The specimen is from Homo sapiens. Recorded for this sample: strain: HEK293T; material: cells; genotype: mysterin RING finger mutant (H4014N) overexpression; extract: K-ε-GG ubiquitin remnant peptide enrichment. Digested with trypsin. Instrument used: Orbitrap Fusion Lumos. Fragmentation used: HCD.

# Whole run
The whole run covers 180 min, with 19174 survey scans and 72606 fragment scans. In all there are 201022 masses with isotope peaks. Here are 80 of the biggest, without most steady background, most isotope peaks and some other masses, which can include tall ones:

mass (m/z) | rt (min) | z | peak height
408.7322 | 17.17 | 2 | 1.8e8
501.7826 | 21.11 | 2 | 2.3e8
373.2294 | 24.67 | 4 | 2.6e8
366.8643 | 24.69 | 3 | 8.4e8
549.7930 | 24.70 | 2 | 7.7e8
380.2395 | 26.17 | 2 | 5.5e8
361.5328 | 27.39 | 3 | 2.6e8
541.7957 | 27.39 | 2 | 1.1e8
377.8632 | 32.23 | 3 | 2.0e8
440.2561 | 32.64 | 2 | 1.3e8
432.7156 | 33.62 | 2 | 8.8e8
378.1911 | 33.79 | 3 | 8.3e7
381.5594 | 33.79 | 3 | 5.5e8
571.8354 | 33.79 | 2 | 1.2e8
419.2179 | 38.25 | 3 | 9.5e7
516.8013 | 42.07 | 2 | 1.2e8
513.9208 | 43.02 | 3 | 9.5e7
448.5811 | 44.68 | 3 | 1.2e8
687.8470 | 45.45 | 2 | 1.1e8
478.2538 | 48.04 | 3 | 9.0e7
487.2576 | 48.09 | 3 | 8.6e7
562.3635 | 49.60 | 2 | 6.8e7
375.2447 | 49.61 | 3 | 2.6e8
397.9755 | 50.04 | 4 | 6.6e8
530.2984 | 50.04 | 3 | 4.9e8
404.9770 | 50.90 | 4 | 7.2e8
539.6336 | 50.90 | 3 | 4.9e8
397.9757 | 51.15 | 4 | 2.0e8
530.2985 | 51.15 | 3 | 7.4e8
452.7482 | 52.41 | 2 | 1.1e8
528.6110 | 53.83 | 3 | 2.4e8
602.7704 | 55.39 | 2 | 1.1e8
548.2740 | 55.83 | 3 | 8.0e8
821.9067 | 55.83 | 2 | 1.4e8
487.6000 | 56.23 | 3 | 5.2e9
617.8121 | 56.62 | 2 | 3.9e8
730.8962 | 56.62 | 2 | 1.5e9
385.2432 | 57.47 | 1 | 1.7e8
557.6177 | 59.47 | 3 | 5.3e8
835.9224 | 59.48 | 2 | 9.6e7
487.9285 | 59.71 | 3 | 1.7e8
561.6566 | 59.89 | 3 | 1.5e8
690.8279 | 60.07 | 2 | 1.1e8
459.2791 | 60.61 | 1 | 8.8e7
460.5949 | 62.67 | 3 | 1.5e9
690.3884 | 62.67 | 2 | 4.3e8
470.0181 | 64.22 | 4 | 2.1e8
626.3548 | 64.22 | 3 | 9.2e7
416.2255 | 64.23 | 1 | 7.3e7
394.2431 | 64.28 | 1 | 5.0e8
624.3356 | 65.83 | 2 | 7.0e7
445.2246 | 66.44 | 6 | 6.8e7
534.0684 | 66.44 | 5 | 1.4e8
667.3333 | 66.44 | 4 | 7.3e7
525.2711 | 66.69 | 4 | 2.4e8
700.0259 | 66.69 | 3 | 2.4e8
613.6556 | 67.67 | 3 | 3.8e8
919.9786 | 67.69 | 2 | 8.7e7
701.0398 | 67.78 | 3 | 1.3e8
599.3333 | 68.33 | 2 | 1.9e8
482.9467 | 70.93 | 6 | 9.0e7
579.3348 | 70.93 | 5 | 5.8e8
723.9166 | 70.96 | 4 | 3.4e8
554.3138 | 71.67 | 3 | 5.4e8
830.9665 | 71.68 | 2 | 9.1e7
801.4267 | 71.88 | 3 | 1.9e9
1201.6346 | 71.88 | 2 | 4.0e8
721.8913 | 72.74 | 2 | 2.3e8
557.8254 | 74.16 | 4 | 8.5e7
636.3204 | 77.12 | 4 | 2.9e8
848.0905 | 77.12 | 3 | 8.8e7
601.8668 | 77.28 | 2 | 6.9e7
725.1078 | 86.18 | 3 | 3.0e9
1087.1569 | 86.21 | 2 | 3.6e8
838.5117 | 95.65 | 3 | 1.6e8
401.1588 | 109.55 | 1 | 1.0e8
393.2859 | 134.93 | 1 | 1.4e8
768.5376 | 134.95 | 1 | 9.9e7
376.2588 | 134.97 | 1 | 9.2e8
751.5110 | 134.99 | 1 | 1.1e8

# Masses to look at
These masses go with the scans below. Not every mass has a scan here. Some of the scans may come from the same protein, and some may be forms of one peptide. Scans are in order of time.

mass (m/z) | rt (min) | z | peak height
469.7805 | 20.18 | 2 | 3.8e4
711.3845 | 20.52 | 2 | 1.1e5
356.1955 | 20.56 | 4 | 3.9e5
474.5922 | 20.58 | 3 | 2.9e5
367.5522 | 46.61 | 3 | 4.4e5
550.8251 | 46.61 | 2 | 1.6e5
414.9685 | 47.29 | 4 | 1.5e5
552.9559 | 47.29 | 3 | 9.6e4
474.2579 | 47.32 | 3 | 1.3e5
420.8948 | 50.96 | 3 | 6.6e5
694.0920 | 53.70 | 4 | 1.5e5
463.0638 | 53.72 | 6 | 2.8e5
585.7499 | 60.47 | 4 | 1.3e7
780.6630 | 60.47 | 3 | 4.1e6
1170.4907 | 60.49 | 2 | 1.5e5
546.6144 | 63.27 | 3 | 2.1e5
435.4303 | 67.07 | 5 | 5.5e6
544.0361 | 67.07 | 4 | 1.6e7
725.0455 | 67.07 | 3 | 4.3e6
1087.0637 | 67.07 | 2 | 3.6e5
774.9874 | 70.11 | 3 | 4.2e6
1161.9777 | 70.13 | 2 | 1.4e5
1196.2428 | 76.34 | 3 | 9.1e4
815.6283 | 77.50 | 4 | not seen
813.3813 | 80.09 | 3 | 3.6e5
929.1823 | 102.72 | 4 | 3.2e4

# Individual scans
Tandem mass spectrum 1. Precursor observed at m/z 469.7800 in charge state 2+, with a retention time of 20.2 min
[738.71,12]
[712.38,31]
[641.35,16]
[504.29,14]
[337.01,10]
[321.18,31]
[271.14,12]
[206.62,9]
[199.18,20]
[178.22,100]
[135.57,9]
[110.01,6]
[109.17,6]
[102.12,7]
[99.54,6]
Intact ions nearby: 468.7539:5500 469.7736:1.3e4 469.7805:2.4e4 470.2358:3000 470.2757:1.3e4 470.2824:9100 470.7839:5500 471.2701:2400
Ions assigned:
504.29: y(3) +SK[GG]R
641.35: y(4) +H
321.18: y(4)++
712.38: y(5) +A
199.18: a(2)
Rank 1: LLAHSK[GG]R [99%]

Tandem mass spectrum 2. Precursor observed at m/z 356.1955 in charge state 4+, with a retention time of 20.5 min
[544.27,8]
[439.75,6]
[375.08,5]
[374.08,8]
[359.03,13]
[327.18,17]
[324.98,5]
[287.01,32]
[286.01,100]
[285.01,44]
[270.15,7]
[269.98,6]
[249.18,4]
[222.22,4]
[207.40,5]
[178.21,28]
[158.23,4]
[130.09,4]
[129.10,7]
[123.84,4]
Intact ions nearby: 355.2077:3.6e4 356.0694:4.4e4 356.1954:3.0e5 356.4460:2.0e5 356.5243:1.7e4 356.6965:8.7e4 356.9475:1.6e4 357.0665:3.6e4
Ions assigned:
544.27: y(5)
270.15: b(4)++
327.18: b(5)++ +N
439.75: b(7)++ +PK
129.10: y(1)-H2O
130.09: y(1)-NH3
Rank 1: RRPENPKPQDGK [90%]

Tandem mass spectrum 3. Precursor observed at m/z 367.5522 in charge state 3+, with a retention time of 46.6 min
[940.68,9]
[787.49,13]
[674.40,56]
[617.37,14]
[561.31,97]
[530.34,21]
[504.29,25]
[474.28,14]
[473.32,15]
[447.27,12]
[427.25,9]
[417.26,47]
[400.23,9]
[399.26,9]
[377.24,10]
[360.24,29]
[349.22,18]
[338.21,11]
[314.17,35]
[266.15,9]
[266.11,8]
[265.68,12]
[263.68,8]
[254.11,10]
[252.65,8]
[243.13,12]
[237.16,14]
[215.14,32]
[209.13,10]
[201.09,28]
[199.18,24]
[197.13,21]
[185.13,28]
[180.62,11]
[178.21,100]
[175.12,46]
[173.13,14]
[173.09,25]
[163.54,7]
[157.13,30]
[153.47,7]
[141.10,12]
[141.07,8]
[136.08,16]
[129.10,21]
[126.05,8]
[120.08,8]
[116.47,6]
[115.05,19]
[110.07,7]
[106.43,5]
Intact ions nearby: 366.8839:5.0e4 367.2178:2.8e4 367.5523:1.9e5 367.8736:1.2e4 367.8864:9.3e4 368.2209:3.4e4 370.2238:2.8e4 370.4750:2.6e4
Ions assigned:
175.12: y(1) +R
417.26: y(2) +K[GG]
209.13: y(2)++
474.28: y(3) +G
561.31: y(4) +S
674.40: y(5) +L
787.49: y(6) +L
185.13: b(2) +LA
314.17: b(3) +E
427.25: b(4) +L
400.23: y(2)-NH3
157.13: a(2)
399.26: a(4)
Rank 1: LAELLSGK[GG]R [99%]

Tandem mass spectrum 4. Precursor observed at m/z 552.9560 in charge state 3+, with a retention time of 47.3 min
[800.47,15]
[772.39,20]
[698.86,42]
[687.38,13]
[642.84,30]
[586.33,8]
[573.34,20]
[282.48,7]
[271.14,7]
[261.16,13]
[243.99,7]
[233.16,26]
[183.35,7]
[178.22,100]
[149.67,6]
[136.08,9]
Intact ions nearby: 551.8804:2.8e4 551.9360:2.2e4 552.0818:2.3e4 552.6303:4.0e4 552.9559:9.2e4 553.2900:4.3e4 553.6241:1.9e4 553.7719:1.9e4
Ions assigned:
573.34: y(4)
687.38: y(5) +N
800.47: y(6) +I
698.86: y(11)++
772.39: y(12)++ +F
261.16: b(2) +LF
233.16: a(2)
Rank 1: LFAEC[Carbamidomethyl]HVINPSK[GG]K [90%]

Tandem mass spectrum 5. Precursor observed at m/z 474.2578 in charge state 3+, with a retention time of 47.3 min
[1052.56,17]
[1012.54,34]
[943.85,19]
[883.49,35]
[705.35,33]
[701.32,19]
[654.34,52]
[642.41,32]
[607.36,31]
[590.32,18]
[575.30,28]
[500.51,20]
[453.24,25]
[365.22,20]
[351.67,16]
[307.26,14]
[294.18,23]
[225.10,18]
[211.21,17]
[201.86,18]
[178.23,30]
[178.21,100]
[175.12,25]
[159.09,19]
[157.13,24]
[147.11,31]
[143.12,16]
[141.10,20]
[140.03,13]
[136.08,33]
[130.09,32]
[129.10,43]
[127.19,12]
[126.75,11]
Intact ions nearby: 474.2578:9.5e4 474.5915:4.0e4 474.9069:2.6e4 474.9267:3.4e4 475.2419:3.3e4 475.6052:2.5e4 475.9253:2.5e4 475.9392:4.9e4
Ions assigned:
147.11: y(1) +K
294.18: y(2) +F
365.22: y(3) +A
607.36: y(4) +K[GG]
883.49: y(6) +YL
1012.54: y(7) +E
575.30: y(8)++ +H
654.34: y(10)++ +AS
701.32: b(6)
129.10: y(1)-H2O
130.09: y(1)-NH3
590.32: y(4)-NH3
157.13: a(2)
225.10: internal SH
136.08: imm. Y
Rank 1: LASHEYLK[GG]AFK [99%]

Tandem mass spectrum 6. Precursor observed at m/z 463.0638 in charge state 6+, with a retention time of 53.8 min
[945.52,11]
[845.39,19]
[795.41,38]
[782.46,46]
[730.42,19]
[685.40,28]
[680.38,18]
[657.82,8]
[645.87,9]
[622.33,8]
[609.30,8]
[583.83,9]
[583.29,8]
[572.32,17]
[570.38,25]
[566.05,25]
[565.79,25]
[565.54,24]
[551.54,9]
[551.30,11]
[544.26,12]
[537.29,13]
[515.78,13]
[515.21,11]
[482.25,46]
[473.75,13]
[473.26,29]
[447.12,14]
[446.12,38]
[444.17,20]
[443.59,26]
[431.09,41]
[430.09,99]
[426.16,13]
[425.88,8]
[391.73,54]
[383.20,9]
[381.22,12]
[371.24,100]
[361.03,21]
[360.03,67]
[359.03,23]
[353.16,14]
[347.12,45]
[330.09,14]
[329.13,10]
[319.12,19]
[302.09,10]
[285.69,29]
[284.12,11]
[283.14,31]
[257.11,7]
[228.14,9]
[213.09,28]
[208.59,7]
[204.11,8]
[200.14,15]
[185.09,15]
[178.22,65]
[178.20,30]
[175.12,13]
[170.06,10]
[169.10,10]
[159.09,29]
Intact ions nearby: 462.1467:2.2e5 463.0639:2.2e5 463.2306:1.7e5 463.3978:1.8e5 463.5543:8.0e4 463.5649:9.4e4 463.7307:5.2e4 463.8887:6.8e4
Ions assigned:
175.12: y(1) +R
371.24: y(3) +PV
570.38: y(5) +AK
285.69: y(5)++
685.40: y(6) +D
782.46: y(7) +P
391.73: y(7)++
945.52: y(8) +Y
473.26: y(8)++
537.29: y(9)++ +Q
347.12: b(2) +WC[Carbamidomethyl]
444.17: b(3) +P
515.21: b(4) +A
426.16: b(3)-H2O
319.12: a(2)
284.12: internal APD
329.13: internal C[Carbamidomethyl]PA
159.09: imm. W
Rank 1: WC[Carbamidomethyl]PAPDC[Carbamidomethyl]HHVVK[GG]VQYPDAKPVR [90%]

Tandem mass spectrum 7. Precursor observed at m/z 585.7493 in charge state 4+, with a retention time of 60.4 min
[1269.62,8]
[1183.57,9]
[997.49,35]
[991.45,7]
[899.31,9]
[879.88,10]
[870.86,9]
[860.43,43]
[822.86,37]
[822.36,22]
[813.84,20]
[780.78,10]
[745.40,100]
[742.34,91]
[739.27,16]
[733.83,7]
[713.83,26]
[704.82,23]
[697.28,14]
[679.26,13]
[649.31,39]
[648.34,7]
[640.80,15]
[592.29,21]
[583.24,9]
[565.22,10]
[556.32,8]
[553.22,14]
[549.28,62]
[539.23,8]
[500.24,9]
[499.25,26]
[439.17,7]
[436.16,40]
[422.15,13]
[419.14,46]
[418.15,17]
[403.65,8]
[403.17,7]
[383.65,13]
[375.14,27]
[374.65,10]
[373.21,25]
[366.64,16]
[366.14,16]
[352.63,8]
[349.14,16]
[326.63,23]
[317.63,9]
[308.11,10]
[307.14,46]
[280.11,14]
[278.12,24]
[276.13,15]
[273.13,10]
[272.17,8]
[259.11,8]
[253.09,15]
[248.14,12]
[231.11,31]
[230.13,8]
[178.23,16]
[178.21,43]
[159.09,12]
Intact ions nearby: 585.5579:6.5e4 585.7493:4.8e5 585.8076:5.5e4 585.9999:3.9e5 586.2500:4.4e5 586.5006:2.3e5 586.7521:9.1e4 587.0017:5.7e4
Ions assigned:
307.14: y(2) +C[Carbamidomethyl]K
549.28: y(3) +K[GG]
745.40: y(5) +PV
373.21: y(5)++
860.43: y(6) +D
997.49: y(7) +H
499.25: y(7)++
1183.57: y(8) +W
592.29: y(8)++
649.31: y(9)++ +N
713.83: y(10)++ +E
742.34: y(11)++ +G
822.36: y(12)++ +C[Carbamidomethyl]
276.13: b(2) +QF
436.16: b(3) +C[Carbamidomethyl]
583.24: b(4) +F
697.28: b(5) +N
640.80: y(9)-NH3++
704.82: y(10)-H2O++
733.83: y(11)-NH3++
813.84: y(12)-NH3++
870.86: y(13)-NH3++
259.11: b(2)-NH3
418.15: b(3)-H2O
419.14: b(3)-NH3
565.22: b(4)-H2O
679.26: b(5)-H2O
248.14: a(2)
253.09: internal HD
280.11: internal FC[Carbamidomethyl]-CO
308.11: internal FC[Carbamidomethyl]
422.15: internal C[Carbamidomethyl]FN
439.17: internal WHD
553.22: internal NWHD
159.09: imm. W
822.86: y(12)++ iso1
Rank 1: QFC[Carbamidomethyl]FNC[Carbamidomethyl]GENWHDPVK[GG]C[Carbamidomethyl]K [95%]

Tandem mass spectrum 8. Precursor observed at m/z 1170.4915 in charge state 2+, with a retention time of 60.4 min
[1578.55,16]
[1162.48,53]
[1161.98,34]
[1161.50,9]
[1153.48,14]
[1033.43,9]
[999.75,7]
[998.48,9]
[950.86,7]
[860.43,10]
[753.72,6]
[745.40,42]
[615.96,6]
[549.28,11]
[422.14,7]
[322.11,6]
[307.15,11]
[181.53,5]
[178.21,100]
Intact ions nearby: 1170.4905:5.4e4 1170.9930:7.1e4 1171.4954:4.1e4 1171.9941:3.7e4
The same neutral mass as scan 7, in a different charge state and at about the same time. Shared peaks include scan 7's y(2), y(3), y(5) and y(6).
Ions assigned:
307.15: y(2) +C[Carbamidomethyl]K
549.28: y(3) +K[GG]
745.40: y(5) +PV
860.43: y(6) +D
1578.55: b(12)-NH3
1161.50: precursor-H2O++
1161.98: precursor-NH3++
1162.48: precursor-NH3++ iso1
Rank 1: QFC[Carbamidomethyl]FNC[Carbamidomethyl]GENWHDPVK[GG]C[Carbamidomethyl]K [90%]

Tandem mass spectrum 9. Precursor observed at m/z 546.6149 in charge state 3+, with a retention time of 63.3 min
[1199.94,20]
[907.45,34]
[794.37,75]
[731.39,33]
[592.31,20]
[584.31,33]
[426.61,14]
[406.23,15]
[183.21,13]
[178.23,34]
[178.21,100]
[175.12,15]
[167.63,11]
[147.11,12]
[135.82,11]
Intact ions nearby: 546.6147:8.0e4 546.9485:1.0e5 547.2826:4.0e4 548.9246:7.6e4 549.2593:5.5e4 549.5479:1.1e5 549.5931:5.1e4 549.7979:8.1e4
Ions assigned:
147.11: y(1) +K
406.23: y(4) +TAS
592.31: y(5) +W
794.37: y(7) +SD
907.45: y(8) +L
584.31: b(5)
731.39: b(6) +F
Rank 1: K[GG]AAQAFLSDWTASK [90%]

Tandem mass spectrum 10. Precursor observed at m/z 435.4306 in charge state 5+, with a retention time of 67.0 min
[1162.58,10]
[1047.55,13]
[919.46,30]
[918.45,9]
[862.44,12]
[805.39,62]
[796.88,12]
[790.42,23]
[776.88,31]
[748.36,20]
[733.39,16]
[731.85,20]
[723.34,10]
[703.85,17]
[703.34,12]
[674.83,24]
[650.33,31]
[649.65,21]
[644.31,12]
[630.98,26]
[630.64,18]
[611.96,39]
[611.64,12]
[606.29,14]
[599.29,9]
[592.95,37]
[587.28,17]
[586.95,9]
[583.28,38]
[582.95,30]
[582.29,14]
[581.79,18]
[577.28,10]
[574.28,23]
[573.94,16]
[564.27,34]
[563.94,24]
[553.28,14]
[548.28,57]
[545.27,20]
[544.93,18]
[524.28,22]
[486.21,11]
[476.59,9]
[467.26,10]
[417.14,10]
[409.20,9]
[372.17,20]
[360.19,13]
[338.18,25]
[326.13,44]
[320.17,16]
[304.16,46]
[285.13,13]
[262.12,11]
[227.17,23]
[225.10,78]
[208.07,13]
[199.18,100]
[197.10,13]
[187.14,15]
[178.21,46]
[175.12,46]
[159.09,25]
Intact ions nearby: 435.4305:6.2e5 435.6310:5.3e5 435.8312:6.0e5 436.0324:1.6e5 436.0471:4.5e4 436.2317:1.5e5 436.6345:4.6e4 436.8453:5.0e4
Ions assigned:
175.12: y(1) +R
304.16: y(2) +E
548.28: y(4) +LM
790.42: y(5) +K[GG]
919.46: y(6) +E
1047.55: y(7) +K
524.28: y(7)++
1162.58: y(8) +D
581.79: y(8)++
674.83: y(9)++ +W
731.85: y(10)++ +N
805.39: y(11)++ +F
582.95: y(12)+++ +H
611.96: y(13)+++ +S
649.65: y(14)+++ +L
227.17: b(2) +IL
723.34: y(10)-NH3++
796.88: y(11)-NH3++
199.18: a(2)
197.10: internal SH-CO
225.10: internal SH
262.12: internal FN
285.13: internal HF
320.17: internal LSH-H2O
338.18: internal LSH
372.17: internal SHF
486.21: internal SHFN
159.09: imm. W
583.28: y(12)+++ iso1
Rank 1: ILLSHFNWDKEK[GG]LMER [98%]

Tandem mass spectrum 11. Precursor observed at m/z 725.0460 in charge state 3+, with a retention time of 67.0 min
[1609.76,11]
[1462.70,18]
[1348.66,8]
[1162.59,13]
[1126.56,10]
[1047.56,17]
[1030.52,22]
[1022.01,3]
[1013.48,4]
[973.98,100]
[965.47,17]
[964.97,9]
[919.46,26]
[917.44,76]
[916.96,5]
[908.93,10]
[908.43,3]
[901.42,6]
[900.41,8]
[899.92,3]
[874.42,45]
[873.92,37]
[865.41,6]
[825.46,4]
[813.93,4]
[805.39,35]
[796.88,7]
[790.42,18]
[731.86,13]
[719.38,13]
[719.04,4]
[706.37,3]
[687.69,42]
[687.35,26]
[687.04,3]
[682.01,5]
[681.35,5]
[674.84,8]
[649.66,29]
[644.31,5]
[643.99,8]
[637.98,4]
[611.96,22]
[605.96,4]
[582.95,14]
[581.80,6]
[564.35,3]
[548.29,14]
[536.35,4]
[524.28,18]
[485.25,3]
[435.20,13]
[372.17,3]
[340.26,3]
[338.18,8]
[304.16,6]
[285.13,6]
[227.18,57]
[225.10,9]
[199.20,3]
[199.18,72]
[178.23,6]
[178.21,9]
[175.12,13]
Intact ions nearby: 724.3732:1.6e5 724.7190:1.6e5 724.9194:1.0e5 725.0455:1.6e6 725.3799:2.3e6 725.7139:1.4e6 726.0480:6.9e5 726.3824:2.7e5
Same neutral mass as scan 10, in a different charge state and at about the same time. Shared peaks include scan 10's y(7)++, y(8), y(8)++, y(9)++, y(10)++, y(11)++, y(13)+++ and y(14)+++.
Ions assigned:
175.12: y(1) +R
304.16: y(2) +E
435.20: y(3) +M
548.29: y(4) +L
790.42: y(5) +K[GG]
919.46: y(6) +E
1047.56: y(7) +K
524.28: y(7)++
1162.59: y(8) +D
581.80: y(8)++
1348.66: y(9) +W
674.84: y(9)++
1462.70: y(10) +N
731.86: y(10)++
1609.76: y(11) +F
805.39: y(11)++
873.92: y(12)++ +H
917.44: y(13)++ +S
611.96: y(13)+++
973.98: y(14)++ +L
649.66: y(14)+++
1030.52: y(15)++ +L
687.35: y(15)+++
227.18: b(2) +IL
340.26: b(3) +L
564.35: b(5) +SH
825.46: b(7) +FN
1126.56: b(9) +WD
796.88: y(11)-NH3++
865.41: y(12)-NH3++
908.43: y(13)-H2O++
908.93: y(13)-NH3++
964.97: y(14)-H2O++
965.47: y(14)-NH3++
1022.01: y(15)-NH3++
199.18: a(2)
536.35: a(5)
719.04: precursor-H2O+++
719.38: precursor-NH3+++
225.10: internal SH
285.13: internal HF
338.18: internal LSH
372.17: internal SHF
485.25: internal LSHF
687.69: y(15)+++ iso1
874.42: y(12)++ iso1
Rank 1: ILLSHFNWDKEK[GG]LMER [99%]

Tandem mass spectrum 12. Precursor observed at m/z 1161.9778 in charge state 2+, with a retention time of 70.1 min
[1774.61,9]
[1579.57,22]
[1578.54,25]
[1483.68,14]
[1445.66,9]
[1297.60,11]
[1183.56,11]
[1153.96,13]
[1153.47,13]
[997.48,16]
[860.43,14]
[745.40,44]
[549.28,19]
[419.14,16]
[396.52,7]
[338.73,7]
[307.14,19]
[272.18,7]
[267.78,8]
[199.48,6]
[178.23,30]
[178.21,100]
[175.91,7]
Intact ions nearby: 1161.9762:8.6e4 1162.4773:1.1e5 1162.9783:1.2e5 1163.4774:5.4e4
Relative to scan 7, this peptide measures about 17.03 Da lighter. Recurring here: that scan's y(2), y(3), y(5), y(6), y(7) and y(8). Moved by the same mass: that scan's b(3) to 419.14.
Ions assigned:
307.14: y(2) +C[Carbamidomethyl]K
549.28: y(3) +K[GG]
745.40: y(5) +PV
860.43: y(6) +D
997.48: y(7) +H
1183.56: y(8) +W
1297.60: y(9) +N
1483.68: y(11) +GE
419.14: b(3) +[Gln->pyro-Glu]-QFC[Carbamidomethyl]
1578.54: b(12)
1153.47: precursor-NH3++
Rank 1: [Gln->pyro-Glu]-QFC[Carbamidomethyl]FNC[Carbamidomethyl]GENWHDPVK[GG]C[Carbamidomethyl]K [99%]

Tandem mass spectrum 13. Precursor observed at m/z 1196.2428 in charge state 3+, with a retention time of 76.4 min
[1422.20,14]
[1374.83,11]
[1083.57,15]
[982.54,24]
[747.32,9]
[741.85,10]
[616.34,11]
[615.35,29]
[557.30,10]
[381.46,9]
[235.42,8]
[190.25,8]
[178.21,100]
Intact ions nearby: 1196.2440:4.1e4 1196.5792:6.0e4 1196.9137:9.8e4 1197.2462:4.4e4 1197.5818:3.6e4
Ions assigned:
615.35: y(6)
982.54: y(11)
1083.57: y(12) +T
Rank 1: SVGDGETVEFDVVEGEK[GG]GAEAANVTGPGGVPVQGSK [60%]

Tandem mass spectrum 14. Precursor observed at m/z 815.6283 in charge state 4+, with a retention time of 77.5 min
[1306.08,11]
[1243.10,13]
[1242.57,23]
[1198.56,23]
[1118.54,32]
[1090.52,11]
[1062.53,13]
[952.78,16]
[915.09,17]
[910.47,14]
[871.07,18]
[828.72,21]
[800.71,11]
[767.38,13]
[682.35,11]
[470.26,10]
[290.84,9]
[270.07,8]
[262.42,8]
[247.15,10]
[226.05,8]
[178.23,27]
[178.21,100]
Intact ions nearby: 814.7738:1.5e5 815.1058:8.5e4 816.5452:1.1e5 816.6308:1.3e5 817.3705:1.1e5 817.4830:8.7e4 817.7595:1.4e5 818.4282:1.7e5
Ions assigned:
682.35: y(12)++
910.47: y(15)++ +K[GG]VD
1118.54: y(20)++
1198.56: y(21)++ +C[Carbamidomethyl]
1306.08: y(24)++ +GAS
871.07: y(24)+++
Rank 1: EAGFLMGASC[Carbamidomethyl]GGGNMK[GG]VDDSAYESLGLRPR [60%]

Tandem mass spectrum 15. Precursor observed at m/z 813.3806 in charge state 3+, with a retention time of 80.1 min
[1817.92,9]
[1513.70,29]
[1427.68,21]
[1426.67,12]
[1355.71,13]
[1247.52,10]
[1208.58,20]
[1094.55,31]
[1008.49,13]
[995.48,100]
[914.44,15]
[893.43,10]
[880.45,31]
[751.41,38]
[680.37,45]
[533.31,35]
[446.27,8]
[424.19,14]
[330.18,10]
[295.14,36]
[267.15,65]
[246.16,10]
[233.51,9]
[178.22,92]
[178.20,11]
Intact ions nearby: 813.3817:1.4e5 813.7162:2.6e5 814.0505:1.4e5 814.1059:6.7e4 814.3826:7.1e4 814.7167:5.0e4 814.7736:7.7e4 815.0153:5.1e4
Ions assigned:
246.16: y(2) +AR
446.27: y(4) +SL
533.31: y(5) +S
680.37: y(6) +F
751.41: y(7) +A
880.45: y(8) +E
995.48: y(9) +D
1094.55: y(10) +V
1208.58: y(11) +N
1426.67: y(13) +SM
1513.70: y(14) +S
295.14: b(2) +FF
424.19: b(3) +E
267.15: a(2)
Rank 1: FFETSAK[GG]SSMNVDEAFSSLAR [99%]

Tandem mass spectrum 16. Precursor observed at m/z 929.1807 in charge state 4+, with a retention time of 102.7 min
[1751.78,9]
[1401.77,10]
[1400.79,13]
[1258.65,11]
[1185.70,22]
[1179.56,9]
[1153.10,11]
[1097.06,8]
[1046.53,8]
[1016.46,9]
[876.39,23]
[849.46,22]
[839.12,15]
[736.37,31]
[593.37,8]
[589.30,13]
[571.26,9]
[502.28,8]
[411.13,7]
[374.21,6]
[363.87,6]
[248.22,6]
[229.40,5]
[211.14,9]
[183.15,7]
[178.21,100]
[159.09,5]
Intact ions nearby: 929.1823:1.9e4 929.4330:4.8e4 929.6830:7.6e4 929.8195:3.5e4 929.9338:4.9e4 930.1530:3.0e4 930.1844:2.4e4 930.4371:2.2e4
Ions assigned:
374.21: y(3) +AQR
502.28: y(4) +Q
589.30: y(5) +S
736.37: y(6) +F
849.46: y(7) +L
1751.78: y(15)
876.39: y(15)++
159.09: imm. W
Rank 1: LC[Carbamidomethyl]K[GG]DGTWTTVLVDDMLPC[Carbamidomethyl]DEAGC[Carbamidomethyl]LLFSQAQR [60%]

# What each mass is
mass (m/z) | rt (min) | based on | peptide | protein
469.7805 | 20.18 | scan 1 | LLAHSK[GG]R | CAPN15
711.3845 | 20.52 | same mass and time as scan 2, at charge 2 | RRPENPKPQDGK | YBX1
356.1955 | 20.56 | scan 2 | RRPENPKPQDGK | YBX1
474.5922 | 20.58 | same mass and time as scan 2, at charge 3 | RRPENPKPQDGK | YBX1
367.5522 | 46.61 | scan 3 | LAELLSGK[GG]R | CAPN15
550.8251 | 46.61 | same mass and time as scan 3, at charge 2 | LAELLSGK[GG]R | CAPN15
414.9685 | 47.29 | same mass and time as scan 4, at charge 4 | LFAEC[Carbamidomethyl]HVINPSK[GG]K | ARIH1
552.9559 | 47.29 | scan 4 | LFAEC[Carbamidomethyl]HVINPSK[GG]K | ARIH1
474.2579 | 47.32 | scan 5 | LASHEYLK[GG]AFK | MFGE8
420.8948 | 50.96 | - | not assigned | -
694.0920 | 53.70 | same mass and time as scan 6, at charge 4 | WC[Carbamidomethyl]PAPDC[Carbamidomethyl]HHVVK[GG]VQYPDAKPVR | ARIH1
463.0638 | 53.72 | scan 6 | WC[Carbamidomethyl]PAPDC[Carbamidomethyl]HHVVK[GG]VQYPDAKPVR | ARIH1
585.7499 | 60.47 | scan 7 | QFC[Carbamidomethyl]FNC[Carbamidomethyl]GENWHDPVK[GG]C[Carbamidomethyl]K | ARIH1
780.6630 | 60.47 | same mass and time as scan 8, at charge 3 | QFC[Carbamidomethyl]FNC[Carbamidomethyl]GENWHDPVK[GG]C[Carbamidomethyl]K | ARIH1
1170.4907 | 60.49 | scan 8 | QFC[Carbamidomethyl]FNC[Carbamidomethyl]GENWHDPVK[GG]C[Carbamidomethyl]K | ARIH1
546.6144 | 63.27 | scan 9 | K[GG]AAQAFLSDWTASK | CAPN15
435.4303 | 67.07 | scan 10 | ILLSHFNWDKEK[GG]LMER | ARIH1
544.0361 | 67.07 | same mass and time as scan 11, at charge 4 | ILLSHFNWDKEK[GG]LMER | ARIH1
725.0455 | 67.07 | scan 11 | ILLSHFNWDKEK[GG]LMER | ARIH1
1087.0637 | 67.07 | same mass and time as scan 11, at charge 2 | ILLSHFNWDKEK[GG]LMER | ARIH1
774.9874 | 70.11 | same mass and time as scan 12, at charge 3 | [Gln->pyro-Glu]-QFC[Carbamidomethyl]FNC[Carbamidomethyl]GENWHDPVK[GG]C[Carbamidomethyl]K | ARIH1
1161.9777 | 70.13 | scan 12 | [Gln->pyro-Glu]-QFC[Carbamidomethyl]FNC[Carbamidomethyl]GENWHDPVK[GG]C[Carbamidomethyl]K | ARIH1
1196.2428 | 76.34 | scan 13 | SVGDGETVEFDVVEGEK[GG]GAEAANVTGPGGVPVQGSK (uncertain) | YBX1, if the peptide is right
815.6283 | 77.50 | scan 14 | EAGFLMGASC[Carbamidomethyl]GGGNMK[GG]VDDSAYESLGLRPR (uncertain) | CAPN15, if the peptide is right
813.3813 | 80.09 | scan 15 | FFETSAK[GG]SSMNVDEAFSSLAR | RAB13
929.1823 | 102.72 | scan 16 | LC[Carbamidomethyl]K[GG]DGTWTTVLVDDMLPC[Carbamidomethyl]DEAGC[Carbamidomethyl]LLFSQAQR (uncertain) | CAPN15, if the peptide is right

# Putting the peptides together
- Scans 1, 3 and 9: 3 peptides of Calpain-15 (CAPN15, O75808). These scans cover residues 286-294, 868-874 and 1053-1066 of its 1086 residues. Scans 14 and 16 may belong here too.
- Scans 4, 6, 7, 8, 10, 11 and 12: 4 peptides of E3 ubiquitin-protein ligase ARIH1 (ARIH1, Q9Y4X5). These scans cover residues 133-148, 157-169, 275-296 and 302-318 of its 557 residues.